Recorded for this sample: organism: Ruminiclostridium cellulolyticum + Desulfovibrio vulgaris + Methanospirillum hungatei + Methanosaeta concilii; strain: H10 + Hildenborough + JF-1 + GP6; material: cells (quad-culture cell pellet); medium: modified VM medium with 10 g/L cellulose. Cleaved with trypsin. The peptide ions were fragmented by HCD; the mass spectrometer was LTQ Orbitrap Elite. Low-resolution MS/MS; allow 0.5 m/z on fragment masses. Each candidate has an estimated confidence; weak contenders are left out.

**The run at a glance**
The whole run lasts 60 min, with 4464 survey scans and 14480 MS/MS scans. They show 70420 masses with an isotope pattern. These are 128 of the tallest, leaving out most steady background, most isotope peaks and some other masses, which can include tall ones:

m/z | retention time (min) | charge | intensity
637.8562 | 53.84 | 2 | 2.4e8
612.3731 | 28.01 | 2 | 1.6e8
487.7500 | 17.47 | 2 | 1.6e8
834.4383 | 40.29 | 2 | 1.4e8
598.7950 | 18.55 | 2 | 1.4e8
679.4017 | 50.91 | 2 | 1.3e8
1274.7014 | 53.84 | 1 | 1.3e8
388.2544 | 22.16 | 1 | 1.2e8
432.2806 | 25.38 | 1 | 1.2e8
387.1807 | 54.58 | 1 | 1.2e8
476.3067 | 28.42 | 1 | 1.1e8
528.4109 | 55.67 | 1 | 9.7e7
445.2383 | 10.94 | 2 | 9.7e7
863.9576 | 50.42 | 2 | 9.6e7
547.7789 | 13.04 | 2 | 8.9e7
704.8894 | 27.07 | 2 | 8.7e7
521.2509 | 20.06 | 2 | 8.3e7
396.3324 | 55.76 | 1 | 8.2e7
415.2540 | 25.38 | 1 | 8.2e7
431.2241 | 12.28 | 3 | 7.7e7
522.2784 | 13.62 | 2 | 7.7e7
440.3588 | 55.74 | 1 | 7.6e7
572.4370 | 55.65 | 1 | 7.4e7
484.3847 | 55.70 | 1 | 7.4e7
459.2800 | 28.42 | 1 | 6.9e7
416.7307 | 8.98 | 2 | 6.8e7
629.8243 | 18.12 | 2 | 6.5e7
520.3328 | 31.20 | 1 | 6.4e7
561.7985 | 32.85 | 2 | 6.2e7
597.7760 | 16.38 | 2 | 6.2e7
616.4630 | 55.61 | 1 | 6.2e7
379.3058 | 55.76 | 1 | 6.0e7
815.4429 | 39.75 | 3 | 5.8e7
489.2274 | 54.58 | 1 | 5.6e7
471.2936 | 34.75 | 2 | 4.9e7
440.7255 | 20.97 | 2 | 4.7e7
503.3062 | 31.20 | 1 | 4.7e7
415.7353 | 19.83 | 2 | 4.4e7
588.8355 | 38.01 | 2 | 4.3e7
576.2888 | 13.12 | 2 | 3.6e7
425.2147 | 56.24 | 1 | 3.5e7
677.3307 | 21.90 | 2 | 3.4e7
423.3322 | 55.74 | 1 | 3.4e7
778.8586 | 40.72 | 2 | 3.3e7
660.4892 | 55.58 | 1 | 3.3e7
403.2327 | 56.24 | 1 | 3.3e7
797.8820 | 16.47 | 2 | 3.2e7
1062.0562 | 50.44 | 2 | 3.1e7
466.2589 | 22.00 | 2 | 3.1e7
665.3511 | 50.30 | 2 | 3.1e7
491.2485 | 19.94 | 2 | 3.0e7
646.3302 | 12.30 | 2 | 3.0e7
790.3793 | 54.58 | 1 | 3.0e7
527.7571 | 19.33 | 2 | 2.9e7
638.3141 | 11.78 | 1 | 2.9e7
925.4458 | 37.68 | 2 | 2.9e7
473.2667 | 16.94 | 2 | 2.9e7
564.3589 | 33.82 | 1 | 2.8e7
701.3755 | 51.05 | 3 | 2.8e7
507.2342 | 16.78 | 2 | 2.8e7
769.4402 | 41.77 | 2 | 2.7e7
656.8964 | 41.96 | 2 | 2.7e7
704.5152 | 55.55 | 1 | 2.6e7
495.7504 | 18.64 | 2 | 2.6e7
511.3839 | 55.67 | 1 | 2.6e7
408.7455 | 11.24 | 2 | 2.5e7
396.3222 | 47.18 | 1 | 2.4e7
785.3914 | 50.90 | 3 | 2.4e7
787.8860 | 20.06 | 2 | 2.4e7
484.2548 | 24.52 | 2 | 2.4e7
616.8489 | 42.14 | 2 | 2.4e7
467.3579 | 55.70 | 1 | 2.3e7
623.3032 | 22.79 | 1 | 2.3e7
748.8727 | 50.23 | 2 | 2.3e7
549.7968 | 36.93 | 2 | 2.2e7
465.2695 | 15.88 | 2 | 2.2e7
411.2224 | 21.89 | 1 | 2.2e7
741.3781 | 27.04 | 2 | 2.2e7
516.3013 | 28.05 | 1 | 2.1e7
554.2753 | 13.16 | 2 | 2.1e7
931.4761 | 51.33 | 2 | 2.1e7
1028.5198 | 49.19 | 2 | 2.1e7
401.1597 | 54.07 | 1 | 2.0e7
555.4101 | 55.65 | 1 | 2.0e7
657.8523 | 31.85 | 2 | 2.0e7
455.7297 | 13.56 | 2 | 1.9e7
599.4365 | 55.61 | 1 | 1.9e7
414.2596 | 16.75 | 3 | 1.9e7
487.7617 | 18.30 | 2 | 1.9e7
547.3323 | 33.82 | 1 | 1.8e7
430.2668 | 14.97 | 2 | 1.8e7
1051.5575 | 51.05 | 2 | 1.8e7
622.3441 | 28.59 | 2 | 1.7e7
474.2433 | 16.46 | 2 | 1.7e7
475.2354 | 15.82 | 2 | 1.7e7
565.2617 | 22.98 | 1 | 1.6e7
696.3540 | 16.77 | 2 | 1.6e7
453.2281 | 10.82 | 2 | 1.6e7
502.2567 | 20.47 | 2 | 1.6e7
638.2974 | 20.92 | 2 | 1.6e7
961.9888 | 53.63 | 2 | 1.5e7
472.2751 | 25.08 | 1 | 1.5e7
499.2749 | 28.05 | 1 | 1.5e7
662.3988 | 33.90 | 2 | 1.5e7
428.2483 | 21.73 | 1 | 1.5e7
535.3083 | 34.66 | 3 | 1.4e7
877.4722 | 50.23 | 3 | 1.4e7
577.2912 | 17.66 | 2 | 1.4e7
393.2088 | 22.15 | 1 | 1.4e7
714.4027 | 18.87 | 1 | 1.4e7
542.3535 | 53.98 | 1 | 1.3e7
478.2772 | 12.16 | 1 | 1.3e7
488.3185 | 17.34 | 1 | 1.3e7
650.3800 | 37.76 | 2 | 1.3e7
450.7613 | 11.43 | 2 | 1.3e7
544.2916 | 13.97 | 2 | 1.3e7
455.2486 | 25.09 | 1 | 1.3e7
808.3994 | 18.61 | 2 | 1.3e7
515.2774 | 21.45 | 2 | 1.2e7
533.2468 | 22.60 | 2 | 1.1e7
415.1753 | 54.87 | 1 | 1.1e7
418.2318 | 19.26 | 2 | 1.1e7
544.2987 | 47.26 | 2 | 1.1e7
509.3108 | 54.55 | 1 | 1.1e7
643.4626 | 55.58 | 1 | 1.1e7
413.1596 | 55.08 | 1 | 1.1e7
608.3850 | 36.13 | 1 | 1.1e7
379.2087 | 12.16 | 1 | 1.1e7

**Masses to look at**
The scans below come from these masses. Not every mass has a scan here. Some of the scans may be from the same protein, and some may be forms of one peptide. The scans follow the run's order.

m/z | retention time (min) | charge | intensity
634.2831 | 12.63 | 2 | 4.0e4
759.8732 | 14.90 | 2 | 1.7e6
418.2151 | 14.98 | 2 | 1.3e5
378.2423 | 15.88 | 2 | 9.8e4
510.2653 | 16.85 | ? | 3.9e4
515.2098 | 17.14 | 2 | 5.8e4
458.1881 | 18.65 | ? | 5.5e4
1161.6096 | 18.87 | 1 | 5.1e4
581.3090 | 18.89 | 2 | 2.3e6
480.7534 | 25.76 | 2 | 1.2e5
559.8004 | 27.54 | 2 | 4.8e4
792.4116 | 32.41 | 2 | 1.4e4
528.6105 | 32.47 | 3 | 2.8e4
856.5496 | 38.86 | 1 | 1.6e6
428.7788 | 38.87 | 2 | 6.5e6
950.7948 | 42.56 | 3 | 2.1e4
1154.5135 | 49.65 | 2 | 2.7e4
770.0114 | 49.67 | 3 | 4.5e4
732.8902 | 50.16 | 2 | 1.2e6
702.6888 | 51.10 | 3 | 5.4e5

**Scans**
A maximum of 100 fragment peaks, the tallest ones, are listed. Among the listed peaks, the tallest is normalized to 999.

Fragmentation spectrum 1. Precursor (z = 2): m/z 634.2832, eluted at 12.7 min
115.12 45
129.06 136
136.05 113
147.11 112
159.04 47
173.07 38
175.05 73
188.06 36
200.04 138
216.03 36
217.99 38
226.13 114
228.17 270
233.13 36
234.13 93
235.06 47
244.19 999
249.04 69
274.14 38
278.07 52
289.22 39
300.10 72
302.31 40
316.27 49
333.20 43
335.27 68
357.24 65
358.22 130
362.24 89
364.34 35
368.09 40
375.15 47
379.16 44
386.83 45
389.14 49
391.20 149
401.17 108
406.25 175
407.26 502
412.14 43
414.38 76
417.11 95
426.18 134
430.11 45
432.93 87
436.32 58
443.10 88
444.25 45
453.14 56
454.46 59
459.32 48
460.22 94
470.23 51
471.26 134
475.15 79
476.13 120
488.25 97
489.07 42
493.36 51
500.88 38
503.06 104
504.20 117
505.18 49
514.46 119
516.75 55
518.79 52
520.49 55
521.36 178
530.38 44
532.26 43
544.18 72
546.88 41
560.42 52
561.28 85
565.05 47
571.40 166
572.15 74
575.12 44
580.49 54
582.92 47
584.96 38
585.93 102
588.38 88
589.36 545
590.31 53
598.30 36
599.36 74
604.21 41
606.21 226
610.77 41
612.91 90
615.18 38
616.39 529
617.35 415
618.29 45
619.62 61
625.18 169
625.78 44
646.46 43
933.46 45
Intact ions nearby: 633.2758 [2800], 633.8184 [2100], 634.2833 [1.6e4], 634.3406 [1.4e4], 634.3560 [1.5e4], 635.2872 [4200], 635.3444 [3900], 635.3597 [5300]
Proposed sequence: no peptide assigned

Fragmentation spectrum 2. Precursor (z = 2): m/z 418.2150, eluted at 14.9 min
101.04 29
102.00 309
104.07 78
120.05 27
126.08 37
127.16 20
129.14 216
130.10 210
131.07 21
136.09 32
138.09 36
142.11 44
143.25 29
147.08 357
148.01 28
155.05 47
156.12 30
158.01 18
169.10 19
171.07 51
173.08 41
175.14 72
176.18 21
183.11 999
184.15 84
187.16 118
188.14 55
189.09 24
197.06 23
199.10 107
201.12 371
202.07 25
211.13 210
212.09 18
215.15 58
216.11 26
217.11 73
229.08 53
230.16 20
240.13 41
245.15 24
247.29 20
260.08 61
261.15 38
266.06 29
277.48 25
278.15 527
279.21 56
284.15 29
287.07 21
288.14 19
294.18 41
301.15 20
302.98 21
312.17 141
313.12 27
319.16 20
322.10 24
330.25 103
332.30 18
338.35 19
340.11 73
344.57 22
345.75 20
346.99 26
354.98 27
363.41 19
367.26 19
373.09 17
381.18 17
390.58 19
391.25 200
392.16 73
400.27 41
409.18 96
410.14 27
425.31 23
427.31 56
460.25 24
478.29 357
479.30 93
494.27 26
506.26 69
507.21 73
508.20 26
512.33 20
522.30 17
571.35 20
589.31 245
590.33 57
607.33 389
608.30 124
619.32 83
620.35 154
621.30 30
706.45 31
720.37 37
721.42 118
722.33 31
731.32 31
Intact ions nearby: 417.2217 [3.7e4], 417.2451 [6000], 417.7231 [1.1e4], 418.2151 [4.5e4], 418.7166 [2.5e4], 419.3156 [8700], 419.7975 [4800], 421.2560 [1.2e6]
Proposed sequence: EVESIMK - high, 99%
Protein: PfkB domain protein (Ccel_3191, B8I0F5)
Ions assigned:
a1: 102.00
immonium M: 104.07
y1-H2O: 129.14
y1: 147.08
a2: 201.12
b2-H2O: 211.13
b2: 229.08
y2: 278.15
a3: 330.25
b3-H2O: 340.11
y3: 391.25
y3 isotope: 392.16
prec-H2O 2+: 409.18
y4-H2O: 460.25
y4: 478.29
y4 isotope: 479.30
y5-H2O: 589.31
y5: 607.33
y5 isotope: 608.30
y6: 706.45

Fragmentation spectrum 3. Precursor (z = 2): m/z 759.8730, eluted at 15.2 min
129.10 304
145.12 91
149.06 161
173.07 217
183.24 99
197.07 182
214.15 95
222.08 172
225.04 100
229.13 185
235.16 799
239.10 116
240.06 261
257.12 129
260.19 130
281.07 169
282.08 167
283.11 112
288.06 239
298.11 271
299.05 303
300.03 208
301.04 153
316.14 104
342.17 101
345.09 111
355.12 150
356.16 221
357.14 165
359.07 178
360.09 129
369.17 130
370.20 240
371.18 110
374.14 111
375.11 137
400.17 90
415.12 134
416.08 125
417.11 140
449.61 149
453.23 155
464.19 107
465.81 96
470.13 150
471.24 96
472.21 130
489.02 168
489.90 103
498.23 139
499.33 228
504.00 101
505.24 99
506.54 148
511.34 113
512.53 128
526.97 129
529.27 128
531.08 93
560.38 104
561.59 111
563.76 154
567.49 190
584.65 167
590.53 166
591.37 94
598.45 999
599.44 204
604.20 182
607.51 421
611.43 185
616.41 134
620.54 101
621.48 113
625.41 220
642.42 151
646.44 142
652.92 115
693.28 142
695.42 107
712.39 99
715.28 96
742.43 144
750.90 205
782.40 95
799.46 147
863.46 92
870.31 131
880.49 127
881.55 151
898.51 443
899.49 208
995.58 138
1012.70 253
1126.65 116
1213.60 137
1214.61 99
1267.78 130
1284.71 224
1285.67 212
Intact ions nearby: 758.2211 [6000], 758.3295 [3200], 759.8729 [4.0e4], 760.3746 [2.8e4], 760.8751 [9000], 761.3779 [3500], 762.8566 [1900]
Proposed sequence: no confident match

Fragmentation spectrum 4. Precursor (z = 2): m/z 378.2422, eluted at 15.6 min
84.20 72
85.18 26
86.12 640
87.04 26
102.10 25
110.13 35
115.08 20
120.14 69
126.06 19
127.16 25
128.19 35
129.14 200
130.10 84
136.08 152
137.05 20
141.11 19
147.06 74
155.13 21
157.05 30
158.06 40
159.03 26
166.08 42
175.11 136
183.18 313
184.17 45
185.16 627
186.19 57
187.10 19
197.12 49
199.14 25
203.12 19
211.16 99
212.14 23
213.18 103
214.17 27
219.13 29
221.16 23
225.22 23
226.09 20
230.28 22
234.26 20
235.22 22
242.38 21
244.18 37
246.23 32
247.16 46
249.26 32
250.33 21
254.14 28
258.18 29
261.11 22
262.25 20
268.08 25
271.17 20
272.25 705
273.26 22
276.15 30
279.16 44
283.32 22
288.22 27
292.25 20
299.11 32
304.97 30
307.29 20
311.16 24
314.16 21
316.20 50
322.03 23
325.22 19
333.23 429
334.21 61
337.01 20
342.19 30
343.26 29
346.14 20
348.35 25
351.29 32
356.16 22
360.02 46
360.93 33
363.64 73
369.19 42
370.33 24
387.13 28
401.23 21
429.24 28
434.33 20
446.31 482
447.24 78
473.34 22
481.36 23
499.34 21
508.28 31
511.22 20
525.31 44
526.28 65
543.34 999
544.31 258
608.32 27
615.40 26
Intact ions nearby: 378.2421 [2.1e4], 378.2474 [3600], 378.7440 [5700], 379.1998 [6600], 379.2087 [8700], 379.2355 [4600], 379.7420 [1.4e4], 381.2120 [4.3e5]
Proposed sequence: VIPLGTR - fairly high, 90%
Protein: 3D domain protein (Ccel_0170, B8I4K4)
Ions assigned:
immonium L/I: 86.12
y1: 175.11
a2: 185.16
b2: 213.18
y5 2+: 272.25
y2: 276.15
b3-H2O: 292.25
y3: 333.23
y4: 446.31
y4 isotope: 447.24
y5-H2O: 525.31
y5: 543.34
y5 isotope: 544.31

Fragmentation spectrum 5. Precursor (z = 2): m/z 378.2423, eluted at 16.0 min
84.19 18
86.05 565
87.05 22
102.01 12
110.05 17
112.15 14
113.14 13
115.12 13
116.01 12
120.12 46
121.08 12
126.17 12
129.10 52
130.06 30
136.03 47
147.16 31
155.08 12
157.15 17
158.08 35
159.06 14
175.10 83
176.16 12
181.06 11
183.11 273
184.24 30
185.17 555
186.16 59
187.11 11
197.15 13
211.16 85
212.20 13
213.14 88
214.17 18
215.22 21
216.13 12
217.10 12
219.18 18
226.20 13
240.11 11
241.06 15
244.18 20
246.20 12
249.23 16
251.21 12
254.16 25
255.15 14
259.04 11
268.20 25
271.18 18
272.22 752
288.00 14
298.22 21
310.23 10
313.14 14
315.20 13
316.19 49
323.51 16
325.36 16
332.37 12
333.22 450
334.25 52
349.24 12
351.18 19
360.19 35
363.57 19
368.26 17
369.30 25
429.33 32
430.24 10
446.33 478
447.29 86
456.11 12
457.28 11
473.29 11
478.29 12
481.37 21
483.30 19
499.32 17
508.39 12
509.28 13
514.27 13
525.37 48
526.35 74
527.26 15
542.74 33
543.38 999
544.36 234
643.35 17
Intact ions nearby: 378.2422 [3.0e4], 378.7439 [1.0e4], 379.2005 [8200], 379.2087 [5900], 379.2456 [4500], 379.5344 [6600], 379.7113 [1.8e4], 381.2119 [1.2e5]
Same precursor as scan 4 and at about the same time. Shared peaks include that scan's b2, y1, y3, y4, y5 and y5 2+.
Proposed sequence: VIPLGTR - low, 60%
Protein: 3D domain protein (Ccel_0170, B8I4K4), if the peptide is right
Ions assigned:
immonium L/I: 86.05
y1-NH3: 158.08
y1: 175.10
a2: 185.17
b2: 213.14
y5 2+: 272.22
y3-NH3: 316.19
y3: 333.22
prec-H2O 2+: 369.30
y4-NH3: 429.33
y4-NH3 isotope: 430.24
y4: 446.33
y4 isotope: 447.29
y5-H2O: 525.37
y5-NH3: 526.35
y5-NH3 isotope: 527.26
y5: 543.38
y5 isotope: 544.36

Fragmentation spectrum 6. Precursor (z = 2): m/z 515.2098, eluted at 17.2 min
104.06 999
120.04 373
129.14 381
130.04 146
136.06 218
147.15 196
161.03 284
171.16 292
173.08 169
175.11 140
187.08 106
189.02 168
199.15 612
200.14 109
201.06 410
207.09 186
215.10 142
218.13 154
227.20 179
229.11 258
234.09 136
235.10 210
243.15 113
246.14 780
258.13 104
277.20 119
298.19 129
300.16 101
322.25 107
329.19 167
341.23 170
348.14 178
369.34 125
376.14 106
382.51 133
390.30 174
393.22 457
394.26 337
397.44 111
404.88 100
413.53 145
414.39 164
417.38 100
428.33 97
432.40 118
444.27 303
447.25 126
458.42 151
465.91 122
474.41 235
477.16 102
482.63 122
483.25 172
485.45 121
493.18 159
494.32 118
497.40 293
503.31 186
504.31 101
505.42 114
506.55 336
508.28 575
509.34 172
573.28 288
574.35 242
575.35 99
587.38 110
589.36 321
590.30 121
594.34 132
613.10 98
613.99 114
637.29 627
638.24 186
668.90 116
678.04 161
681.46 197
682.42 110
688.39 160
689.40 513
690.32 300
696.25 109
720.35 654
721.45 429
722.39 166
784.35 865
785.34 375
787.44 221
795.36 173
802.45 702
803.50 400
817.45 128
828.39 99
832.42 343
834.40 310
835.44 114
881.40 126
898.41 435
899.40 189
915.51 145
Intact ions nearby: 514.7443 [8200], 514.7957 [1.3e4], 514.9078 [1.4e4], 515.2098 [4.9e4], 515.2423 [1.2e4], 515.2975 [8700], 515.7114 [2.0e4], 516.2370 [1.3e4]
Proposed sequence: MNFEDAM[Oxidation]R - high, 99%
Protein: Uncharacterized protein (Ccel_0239, B8I546)
Ions assigned:
immonium F: 120.04
y1: 175.11
a2: 218.13
b2-NH3: 229.11
b2: 246.14
y2: 322.25
b3-NH3: 376.14
y3 or b3: 393.22
prec-H2O 2+: 506.55
y4: 508.28
y4 isotope: 509.34
y5: 637.29
y5 isotope: 638.24
y6: 784.35
y6 isotope: 785.34
y7-NH3: 881.40
y7: 898.41
y7 isotope: 899.40

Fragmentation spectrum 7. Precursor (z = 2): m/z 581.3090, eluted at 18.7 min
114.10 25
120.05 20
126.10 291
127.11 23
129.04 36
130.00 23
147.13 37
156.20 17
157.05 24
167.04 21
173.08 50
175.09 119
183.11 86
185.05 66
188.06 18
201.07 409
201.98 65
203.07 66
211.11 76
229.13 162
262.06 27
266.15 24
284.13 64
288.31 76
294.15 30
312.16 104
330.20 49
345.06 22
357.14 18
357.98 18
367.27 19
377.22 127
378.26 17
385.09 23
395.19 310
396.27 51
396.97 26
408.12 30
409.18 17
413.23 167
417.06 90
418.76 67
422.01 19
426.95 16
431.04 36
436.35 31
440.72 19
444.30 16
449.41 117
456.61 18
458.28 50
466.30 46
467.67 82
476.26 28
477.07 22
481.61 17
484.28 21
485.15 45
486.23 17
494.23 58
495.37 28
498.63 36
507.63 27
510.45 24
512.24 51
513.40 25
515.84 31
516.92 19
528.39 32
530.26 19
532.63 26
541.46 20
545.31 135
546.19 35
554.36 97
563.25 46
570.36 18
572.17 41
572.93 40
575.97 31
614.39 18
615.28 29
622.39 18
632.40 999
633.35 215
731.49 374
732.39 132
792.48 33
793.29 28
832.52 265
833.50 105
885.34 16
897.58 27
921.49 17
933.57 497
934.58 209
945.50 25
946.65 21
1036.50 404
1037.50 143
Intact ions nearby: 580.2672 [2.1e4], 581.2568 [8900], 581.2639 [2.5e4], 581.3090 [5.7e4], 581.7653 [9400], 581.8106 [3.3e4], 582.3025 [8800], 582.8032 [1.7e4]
Proposed sequence: EVTTVSQELR - high, 99%
Protein: 3-dehydroquinate dehydratase (aroQ, B8I3C9)
Ions assigned:
y1: 175.09
a2: 201.07
b2-H2O: 211.11
b2: 229.13
y2: 288.31
b3-H2O: 312.16
b3: 330.20
b4-H2O: 413.23
y7 2+: 417.06
y8 2+: 467.67
b5-H2O: 512.24
y4-NH3: 528.39
y4: 545.31
y4 isotope: 546.19
y5: 632.40
y5 isotope: 633.35
y6: 731.49
y6 isotope: 732.39
y7: 832.52
y7 isotope: 833.50
y8: 933.57
y8 isotope: 934.58

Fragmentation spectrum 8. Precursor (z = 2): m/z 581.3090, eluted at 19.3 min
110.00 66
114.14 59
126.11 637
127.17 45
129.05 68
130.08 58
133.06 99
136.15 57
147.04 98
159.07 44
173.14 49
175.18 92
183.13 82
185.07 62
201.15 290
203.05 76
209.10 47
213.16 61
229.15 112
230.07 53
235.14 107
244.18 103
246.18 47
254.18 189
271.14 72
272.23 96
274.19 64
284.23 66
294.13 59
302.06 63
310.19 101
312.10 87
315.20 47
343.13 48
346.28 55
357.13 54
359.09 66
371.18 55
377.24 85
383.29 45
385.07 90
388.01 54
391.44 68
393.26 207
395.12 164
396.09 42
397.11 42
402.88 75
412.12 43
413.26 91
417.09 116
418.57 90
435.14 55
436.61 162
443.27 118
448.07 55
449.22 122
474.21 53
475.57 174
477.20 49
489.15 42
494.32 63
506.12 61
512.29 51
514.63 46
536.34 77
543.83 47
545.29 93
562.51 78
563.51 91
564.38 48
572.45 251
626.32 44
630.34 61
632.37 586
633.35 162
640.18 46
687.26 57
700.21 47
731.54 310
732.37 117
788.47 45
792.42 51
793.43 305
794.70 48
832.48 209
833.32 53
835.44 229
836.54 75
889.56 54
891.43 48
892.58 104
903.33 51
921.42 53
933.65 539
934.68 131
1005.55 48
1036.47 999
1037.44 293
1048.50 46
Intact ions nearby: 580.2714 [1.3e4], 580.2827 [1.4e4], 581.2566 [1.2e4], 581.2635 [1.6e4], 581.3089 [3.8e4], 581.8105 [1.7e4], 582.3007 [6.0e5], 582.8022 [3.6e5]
The same precursor as scan 7. The peaks in common include that scan's b2, y1, y4, y5, y6, y7 and y8.
Proposed sequence: EVTTVSQELR - high, 99%
Protein: 3-dehydroquinate dehydratase (aroQ, B8I3C9)
Ions assigned:
y1: 175.18
a2: 201.15
b2: 229.15
b3-H2O: 312.10
b4-H2O: 413.26
y3 or y7 2+: 417.09
b5-H2O: 512.29
y4: 545.29
prec-H2O 2+: 572.45
y5: 632.37
y5 isotope: 633.35
y6: 731.54
y6 isotope: 732.37
y7: 832.48
y7 isotope: 833.32
y8: 933.65
y8 isotope: 934.68

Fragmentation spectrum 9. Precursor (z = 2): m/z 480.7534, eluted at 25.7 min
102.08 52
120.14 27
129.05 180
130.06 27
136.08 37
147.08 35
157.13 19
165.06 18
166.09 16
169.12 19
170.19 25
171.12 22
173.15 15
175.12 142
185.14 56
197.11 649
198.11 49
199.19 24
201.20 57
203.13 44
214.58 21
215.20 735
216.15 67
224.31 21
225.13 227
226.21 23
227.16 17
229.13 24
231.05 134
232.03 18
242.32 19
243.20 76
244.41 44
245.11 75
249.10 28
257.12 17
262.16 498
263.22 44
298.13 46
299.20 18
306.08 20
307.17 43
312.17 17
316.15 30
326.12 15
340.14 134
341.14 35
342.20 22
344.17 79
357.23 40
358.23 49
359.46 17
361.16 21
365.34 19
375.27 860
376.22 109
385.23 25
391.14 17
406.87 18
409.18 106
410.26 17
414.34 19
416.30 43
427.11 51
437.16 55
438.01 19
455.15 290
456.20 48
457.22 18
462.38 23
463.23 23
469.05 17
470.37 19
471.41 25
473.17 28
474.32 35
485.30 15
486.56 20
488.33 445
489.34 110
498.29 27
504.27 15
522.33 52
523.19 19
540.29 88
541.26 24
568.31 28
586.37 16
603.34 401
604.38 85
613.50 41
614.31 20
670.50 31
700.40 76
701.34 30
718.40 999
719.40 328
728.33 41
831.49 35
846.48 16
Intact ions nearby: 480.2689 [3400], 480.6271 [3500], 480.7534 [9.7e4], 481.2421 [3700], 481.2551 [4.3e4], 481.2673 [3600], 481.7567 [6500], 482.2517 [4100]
Proposed sequence: EIDDIISR - high, 99%
Protein: Germination protease (gpr, B8I3I3)
Ions assigned:
a1: 102.08
y1: 175.12
a2: 215.20
b2-H2O: 225.13
b2: 243.20
y2-NH3: 245.11
y2: 262.16
b3-H2O: 340.14
y3-H2O: 357.23
y3: 375.27
y3 isotope: 376.22
b4-H2O: 455.15
b4-H2O isotope: 456.20
b4: 473.17
y4: 488.33
y4 isotope: 489.34
b5-H2O: 568.31
y5: 603.34
y5 isotope: 604.38
y6-H2O: 700.40
y6: 718.40
y6 isotope: 719.40
y7: 831.49

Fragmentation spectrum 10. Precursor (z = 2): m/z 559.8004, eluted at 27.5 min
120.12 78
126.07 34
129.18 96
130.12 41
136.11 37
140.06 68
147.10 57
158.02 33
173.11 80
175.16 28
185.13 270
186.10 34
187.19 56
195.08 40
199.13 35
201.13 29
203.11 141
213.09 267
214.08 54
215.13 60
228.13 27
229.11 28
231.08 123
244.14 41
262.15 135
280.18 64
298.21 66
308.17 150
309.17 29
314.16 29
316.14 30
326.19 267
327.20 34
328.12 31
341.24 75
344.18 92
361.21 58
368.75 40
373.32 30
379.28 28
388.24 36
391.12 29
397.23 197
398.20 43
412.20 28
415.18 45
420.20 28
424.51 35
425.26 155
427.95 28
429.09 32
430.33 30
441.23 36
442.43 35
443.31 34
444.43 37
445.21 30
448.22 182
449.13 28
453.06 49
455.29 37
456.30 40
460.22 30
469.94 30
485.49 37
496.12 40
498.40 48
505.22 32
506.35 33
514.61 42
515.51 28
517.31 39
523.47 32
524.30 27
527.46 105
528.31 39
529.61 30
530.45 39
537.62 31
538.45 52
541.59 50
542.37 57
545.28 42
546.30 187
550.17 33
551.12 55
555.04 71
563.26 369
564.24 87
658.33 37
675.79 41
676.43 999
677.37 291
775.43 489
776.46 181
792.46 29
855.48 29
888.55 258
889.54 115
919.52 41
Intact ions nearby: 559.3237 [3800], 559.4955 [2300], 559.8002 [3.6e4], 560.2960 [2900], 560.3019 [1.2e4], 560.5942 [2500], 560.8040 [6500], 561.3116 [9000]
Proposed sequence: ETLVLDSVDK - high, 99%
Protein: RNA-binding protein (Ccel_1186, B8I043)
Ions assigned:
y1-H2O: 129.18
y1: 147.10
a2: 203.11
b2-H2O: 213.09
b2: 231.08
y2-H2O: 244.14
y2: 262.15
b3-H2O: 326.19
b3: 344.18
y3: 361.21
b4-H2O: 425.26
y4: 448.22
y4 isotope: 449.13
y5-H2O: 545.28
y5-NH3: 546.30
y5: 563.26
y5 isotope: 564.24
y6-H2O: 658.33
y6: 676.43
y6 isotope: 677.37
y7: 775.43
y7 isotope: 776.46
y8: 888.55
y8 isotope: 889.54

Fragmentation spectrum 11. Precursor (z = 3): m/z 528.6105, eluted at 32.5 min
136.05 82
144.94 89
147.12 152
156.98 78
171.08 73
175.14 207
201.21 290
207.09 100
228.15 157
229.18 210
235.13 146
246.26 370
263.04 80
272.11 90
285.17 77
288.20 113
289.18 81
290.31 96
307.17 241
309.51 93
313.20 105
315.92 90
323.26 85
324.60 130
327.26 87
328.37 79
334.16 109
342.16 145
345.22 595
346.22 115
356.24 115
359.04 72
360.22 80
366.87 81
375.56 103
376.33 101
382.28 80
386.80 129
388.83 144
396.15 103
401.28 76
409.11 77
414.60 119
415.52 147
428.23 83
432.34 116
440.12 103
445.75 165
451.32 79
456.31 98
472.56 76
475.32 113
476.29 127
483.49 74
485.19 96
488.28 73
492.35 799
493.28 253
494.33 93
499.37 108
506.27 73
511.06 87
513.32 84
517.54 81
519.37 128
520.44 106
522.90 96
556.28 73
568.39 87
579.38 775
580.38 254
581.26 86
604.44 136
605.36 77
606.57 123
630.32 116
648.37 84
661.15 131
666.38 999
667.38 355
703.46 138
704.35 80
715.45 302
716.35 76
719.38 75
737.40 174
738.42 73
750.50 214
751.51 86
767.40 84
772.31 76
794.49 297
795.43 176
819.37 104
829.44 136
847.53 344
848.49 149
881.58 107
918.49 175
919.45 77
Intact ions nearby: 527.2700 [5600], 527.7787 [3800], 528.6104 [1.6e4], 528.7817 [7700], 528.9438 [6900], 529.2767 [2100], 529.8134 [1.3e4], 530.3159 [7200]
Proposed sequence: VKGVDFGSGASSFVAR - high, 99%
Protein: cellulase (Ccel_1235, B8I0L6)
Ions assigned:
y1: 175.14
b2: 228.15
y2-NH3: 229.18
y2: 246.26
b3: 285.17
y3-H2O: 327.26
y3: 345.22
y4-NH3: 475.32
y4: 492.35
y4 isotope: 493.28
b5: 499.37
y5: 579.38
y5 isotope: 580.38
y6-H2O: 648.37
y6: 666.38
y6 isotope: 667.38
b7: 703.46
b7 isotope: 704.35
y7-H2O: 719.38
y7: 737.40
y7 isotope: 738.42
y8: 794.49
y8 isotope: 795.43
b9: 847.53
b9 isotope: 848.49
b10: 918.49
b10 isotope: 919.45

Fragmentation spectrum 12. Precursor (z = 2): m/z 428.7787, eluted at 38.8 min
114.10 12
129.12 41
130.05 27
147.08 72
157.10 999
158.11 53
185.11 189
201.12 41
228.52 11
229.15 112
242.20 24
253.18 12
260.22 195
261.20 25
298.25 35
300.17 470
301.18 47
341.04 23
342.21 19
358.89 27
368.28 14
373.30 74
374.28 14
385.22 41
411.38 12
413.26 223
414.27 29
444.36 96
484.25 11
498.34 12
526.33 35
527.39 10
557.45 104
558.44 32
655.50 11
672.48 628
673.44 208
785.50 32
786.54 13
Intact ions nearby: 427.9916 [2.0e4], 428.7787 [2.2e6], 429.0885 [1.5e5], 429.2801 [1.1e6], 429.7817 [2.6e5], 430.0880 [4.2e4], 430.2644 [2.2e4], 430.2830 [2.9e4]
Proposed sequence: LADALLIK - high, 98%
Protein: TPR-repeat protein (MCON_3504, F4BWB4, Methanothrix soehngenii)
Ions assigned:
y1-H2O: 129.12
y1: 147.08
a2: 157.10
b2: 185.11
y2-H2O: 242.20
y2: 260.22
b3: 300.17
y3: 373.30
y3 isotope: 374.28
b5: 484.25
y5: 557.45
y5 isotope: 558.44
y6: 672.48
y6 isotope: 673.44

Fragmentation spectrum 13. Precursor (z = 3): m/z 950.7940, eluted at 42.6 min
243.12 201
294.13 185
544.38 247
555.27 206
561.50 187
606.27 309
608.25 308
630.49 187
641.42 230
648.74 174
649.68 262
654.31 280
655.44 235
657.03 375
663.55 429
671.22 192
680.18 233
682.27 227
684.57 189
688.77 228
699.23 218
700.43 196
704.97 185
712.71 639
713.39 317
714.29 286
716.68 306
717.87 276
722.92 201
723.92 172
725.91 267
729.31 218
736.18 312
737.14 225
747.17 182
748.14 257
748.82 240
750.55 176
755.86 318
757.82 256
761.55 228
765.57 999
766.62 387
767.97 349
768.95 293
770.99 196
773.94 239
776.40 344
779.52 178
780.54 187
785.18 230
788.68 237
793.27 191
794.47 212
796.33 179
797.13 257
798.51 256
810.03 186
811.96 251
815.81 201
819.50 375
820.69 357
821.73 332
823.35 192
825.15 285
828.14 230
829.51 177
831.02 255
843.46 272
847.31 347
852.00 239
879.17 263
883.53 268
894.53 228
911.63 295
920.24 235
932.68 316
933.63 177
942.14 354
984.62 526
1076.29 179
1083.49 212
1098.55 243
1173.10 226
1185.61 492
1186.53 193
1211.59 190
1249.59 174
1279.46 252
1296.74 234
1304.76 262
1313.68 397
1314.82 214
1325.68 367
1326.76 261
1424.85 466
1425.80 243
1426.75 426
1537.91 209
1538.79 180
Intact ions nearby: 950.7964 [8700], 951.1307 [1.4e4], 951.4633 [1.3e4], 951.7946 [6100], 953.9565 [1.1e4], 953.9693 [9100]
Proposed sequence: EIYTAYRDAGANVIQSNTFQSNLM[Oxidation]K - high, 99%
Protein: Homocysteine S-methyltransferase (Ccel_1861, B8I366)
Ions assigned:
b2: 243.12
y2: 294.13
b11 2+: 606.27
y5: 608.25
b12 2+: 663.55
b13 2+: 712.71
y6: 736.18
y7: 883.53
y17 2+: 920.24
y8 or b18 2+: 984.62
b9: 1083.49
y9: 1098.55
y10: 1185.61
y10 isotope: 1186.53
b11: 1211.59
b23 2+: 1279.46
y23 2+: 1304.76
y11: 1313.68
y11 isotope: 1314.82
b12: 1325.68
b12 isotope: 1326.76
b13: 1424.85
b13 isotope: 1425.80
y12: 1426.75
b14: 1537.91
b14 isotope: 1538.79

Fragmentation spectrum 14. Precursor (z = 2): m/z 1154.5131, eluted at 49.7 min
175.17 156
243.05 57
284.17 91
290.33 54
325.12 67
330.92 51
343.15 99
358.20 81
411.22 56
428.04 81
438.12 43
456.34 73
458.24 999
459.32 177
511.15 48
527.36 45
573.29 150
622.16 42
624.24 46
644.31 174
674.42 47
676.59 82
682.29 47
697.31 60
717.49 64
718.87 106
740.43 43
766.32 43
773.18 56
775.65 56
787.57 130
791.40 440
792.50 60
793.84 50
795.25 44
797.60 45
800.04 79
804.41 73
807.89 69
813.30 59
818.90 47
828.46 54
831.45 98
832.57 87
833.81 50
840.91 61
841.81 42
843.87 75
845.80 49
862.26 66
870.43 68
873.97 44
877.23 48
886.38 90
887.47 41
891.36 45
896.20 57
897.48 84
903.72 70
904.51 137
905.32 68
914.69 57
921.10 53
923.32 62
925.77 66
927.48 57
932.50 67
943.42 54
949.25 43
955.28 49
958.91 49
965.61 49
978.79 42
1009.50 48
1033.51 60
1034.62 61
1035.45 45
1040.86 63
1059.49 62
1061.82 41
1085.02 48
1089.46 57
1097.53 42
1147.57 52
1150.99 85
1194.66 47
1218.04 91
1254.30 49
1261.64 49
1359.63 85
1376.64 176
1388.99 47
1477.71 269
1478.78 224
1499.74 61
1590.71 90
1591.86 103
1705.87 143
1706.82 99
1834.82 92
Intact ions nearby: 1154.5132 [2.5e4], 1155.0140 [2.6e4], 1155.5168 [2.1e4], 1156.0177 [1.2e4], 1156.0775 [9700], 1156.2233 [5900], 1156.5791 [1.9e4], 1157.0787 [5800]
Proposed sequence: GDSTLEDLTDNNEIFADPADR - high, 99%
Protein: RNA polymerase-binding transcription factor DksA (dksA, Q72A47, Nitratidesulfovibrio vulgaris)
Ions assigned:
y1: 175.17
b4-H2O or y3-H2O: 343.15
b5-H2O: 456.34
y4: 458.24
y4 isotope: 459.32
y5: 573.29
y6: 644.31
y7: 791.40
y7 isotope: 792.50
b8-H2O: 813.30
b8: 831.45
y8-H2O: 886.38
y8: 904.51
y8 isotope: 905.32
b9: 932.50
y9: 1033.51
y10: 1147.57
y11: 1261.64
y12-NH3: 1359.63
y12: 1376.64
y13: 1477.71
y13 isotope: 1478.78
b14-H2O: 1499.74
y14: 1590.71
y14 isotope: 1591.86
y15: 1705.87
y15 isotope: 1706.82
y16: 1834.82

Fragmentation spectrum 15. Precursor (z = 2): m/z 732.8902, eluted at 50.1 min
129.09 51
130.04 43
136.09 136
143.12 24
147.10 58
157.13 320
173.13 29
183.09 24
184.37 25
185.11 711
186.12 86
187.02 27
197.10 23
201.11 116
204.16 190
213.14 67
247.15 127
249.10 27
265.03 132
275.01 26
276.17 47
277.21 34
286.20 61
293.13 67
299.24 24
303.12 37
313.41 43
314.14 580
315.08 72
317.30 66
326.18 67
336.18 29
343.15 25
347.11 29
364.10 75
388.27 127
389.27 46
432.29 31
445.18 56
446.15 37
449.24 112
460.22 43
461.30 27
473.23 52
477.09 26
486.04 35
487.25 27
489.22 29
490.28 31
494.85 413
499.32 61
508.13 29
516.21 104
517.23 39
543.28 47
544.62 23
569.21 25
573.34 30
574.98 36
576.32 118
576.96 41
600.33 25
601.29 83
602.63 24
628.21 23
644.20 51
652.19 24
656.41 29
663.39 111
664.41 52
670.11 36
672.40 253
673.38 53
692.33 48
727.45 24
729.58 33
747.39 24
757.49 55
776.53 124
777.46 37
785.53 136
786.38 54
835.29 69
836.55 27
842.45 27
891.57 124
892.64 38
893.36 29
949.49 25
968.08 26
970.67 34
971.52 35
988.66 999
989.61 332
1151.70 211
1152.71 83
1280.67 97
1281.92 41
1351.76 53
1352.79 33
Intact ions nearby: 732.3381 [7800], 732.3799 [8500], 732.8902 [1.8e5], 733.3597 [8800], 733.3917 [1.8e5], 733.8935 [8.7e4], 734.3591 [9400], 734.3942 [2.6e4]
Proposed sequence: IAEYPDLFQAIGK - high, 99%
Protein: Tail Collar domain protein (Ccel_1105, B8HZW4)
Ions assigned:
y1-H2O: 129.09
immonium Y: 136.09
y1: 147.10
a2: 157.13
b2: 185.11
y2: 204.16
a3: 286.20
y3-H2O: 299.24
b3: 314.14
y3: 317.30
y4: 388.27
y4 isotope: 389.27
a4: 449.24
y9 2+: 494.85
y5-NH3: 499.32
y5: 516.21
y5 isotope: 517.23
y10 2+: 576.32
y6: 663.39
y6 isotope: 664.41
y7: 776.53
y7 isotope: 777.46
y8: 891.57
y8 isotope: 892.64
b8: 949.49
y9-NH3: 971.52
y9: 988.66
y9 isotope: 989.61
y10: 1151.70
y10 isotope: 1152.71
y11: 1280.67
y12: 1351.76
y12 isotope: 1352.79

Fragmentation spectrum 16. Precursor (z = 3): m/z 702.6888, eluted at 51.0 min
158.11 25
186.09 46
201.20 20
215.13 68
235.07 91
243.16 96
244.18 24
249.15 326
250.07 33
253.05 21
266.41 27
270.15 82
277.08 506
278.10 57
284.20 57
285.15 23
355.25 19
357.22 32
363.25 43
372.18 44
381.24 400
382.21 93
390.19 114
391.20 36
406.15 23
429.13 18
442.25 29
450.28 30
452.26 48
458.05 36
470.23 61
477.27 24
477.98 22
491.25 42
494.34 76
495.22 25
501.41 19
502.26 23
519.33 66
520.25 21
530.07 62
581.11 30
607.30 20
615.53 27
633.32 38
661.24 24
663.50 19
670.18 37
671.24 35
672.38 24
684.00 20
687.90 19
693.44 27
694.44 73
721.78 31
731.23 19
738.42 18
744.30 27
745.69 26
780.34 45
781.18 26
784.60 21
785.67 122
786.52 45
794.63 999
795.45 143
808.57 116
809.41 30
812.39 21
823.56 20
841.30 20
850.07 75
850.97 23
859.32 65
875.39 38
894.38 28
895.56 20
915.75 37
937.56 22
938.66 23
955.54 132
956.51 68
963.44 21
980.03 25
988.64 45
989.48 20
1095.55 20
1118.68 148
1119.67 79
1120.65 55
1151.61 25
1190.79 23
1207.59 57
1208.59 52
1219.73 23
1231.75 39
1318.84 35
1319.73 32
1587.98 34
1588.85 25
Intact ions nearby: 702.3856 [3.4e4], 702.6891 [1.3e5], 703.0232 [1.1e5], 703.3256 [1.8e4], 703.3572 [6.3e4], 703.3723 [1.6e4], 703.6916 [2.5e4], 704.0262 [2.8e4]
Proposed sequence: FELEPGDSLYFNSLLPHK - high, 99%
Protein: Transcriptional regulator, XRE family (Ccel_1468, B8I1Z6)
Ions assigned:
a2: 249.15
b2: 277.08
y2: 284.20
y3-H2O: 363.25
b3-H2O: 372.18
y3: 381.24
y3 isotope: 382.21
b3: 390.19
b3 isotope: 391.20
y4-NH3: 477.27
y4: 494.34
y4 isotope: 495.22
b4: 519.33
b4 isotope: 520.25
y6: 694.44
y14-H2O 2+: 785.67
y14 2+: 794.63
y7: 808.57
y7 isotope: 809.41
b8: 875.39
y8-H2O: 937.56
y8: 955.54
y8 isotope: 956.51
y17 2+: 980.03
y9: 1118.68
y9 isotope: 1119.67
b10: 1151.61
y10: 1231.75
y11: 1318.84
y11 isotope: 1319.73

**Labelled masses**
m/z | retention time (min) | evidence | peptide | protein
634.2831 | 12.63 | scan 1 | not assigned | -
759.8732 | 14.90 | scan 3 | not assigned | -
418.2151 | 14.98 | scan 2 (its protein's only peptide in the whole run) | EVESIMK | PfkB domain protein (B8I0F5) (rests on one peptide)
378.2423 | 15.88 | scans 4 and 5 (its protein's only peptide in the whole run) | VIPLGTR | 3D domain protein (B8I4K4) (rests on one peptide)
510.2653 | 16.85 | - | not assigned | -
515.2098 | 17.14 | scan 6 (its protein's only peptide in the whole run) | MNFEDAM[Oxidation]R | Uncharacterized protein (B8I546) (rests on one peptide)
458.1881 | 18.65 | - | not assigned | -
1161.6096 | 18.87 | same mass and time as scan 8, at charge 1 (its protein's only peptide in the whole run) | EVTTVSQELR | aroQ (rests on one peptide)
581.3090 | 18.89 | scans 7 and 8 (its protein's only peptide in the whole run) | EVTTVSQELR | aroQ (rests on one peptide)
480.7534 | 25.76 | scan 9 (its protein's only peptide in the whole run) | EIDDIISR | gpr (rests on one peptide)
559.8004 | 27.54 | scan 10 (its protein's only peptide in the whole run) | ETLVLDSVDK | RNA-binding protein (B8I043) (rests on one peptide)
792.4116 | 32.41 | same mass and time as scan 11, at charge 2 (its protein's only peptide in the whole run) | VKGVDFGSGASSFVAR | cellulase (B8I0L6) (rests on one peptide)
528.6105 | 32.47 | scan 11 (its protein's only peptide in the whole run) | VKGVDFGSGASSFVAR | cellulase (B8I0L6) (rests on one peptide)
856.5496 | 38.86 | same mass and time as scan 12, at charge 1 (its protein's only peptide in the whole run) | LADALLIK | TPR-repeat protein (F4BWB4) (rests on one peptide)
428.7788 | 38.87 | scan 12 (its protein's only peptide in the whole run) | LADALLIK | TPR-repeat protein (F4BWB4) (rests on one peptide)
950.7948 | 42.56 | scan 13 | EIYTAYRDAGANVIQSNTFQSNLM[Oxidation]K | Homocysteine S-methyltransferase (B8I366)
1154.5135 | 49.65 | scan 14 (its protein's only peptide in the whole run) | GDSTLEDLTDNNEIFADPADR | dksA (rests on one peptide)
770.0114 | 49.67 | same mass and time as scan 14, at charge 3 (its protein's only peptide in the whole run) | GDSTLEDLTDNNEIFADPADR | dksA (rests on one peptide)
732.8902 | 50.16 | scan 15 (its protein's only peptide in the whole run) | IAEYPDLFQAIGK | Tail Collar domain protein (B8HZW4) (rests on one peptide)
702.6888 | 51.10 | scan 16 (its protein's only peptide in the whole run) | FELEPGDSLYFNSLLPHK | Transcriptional regulator, XRE family (B8I1Z6) (rests on one peptide)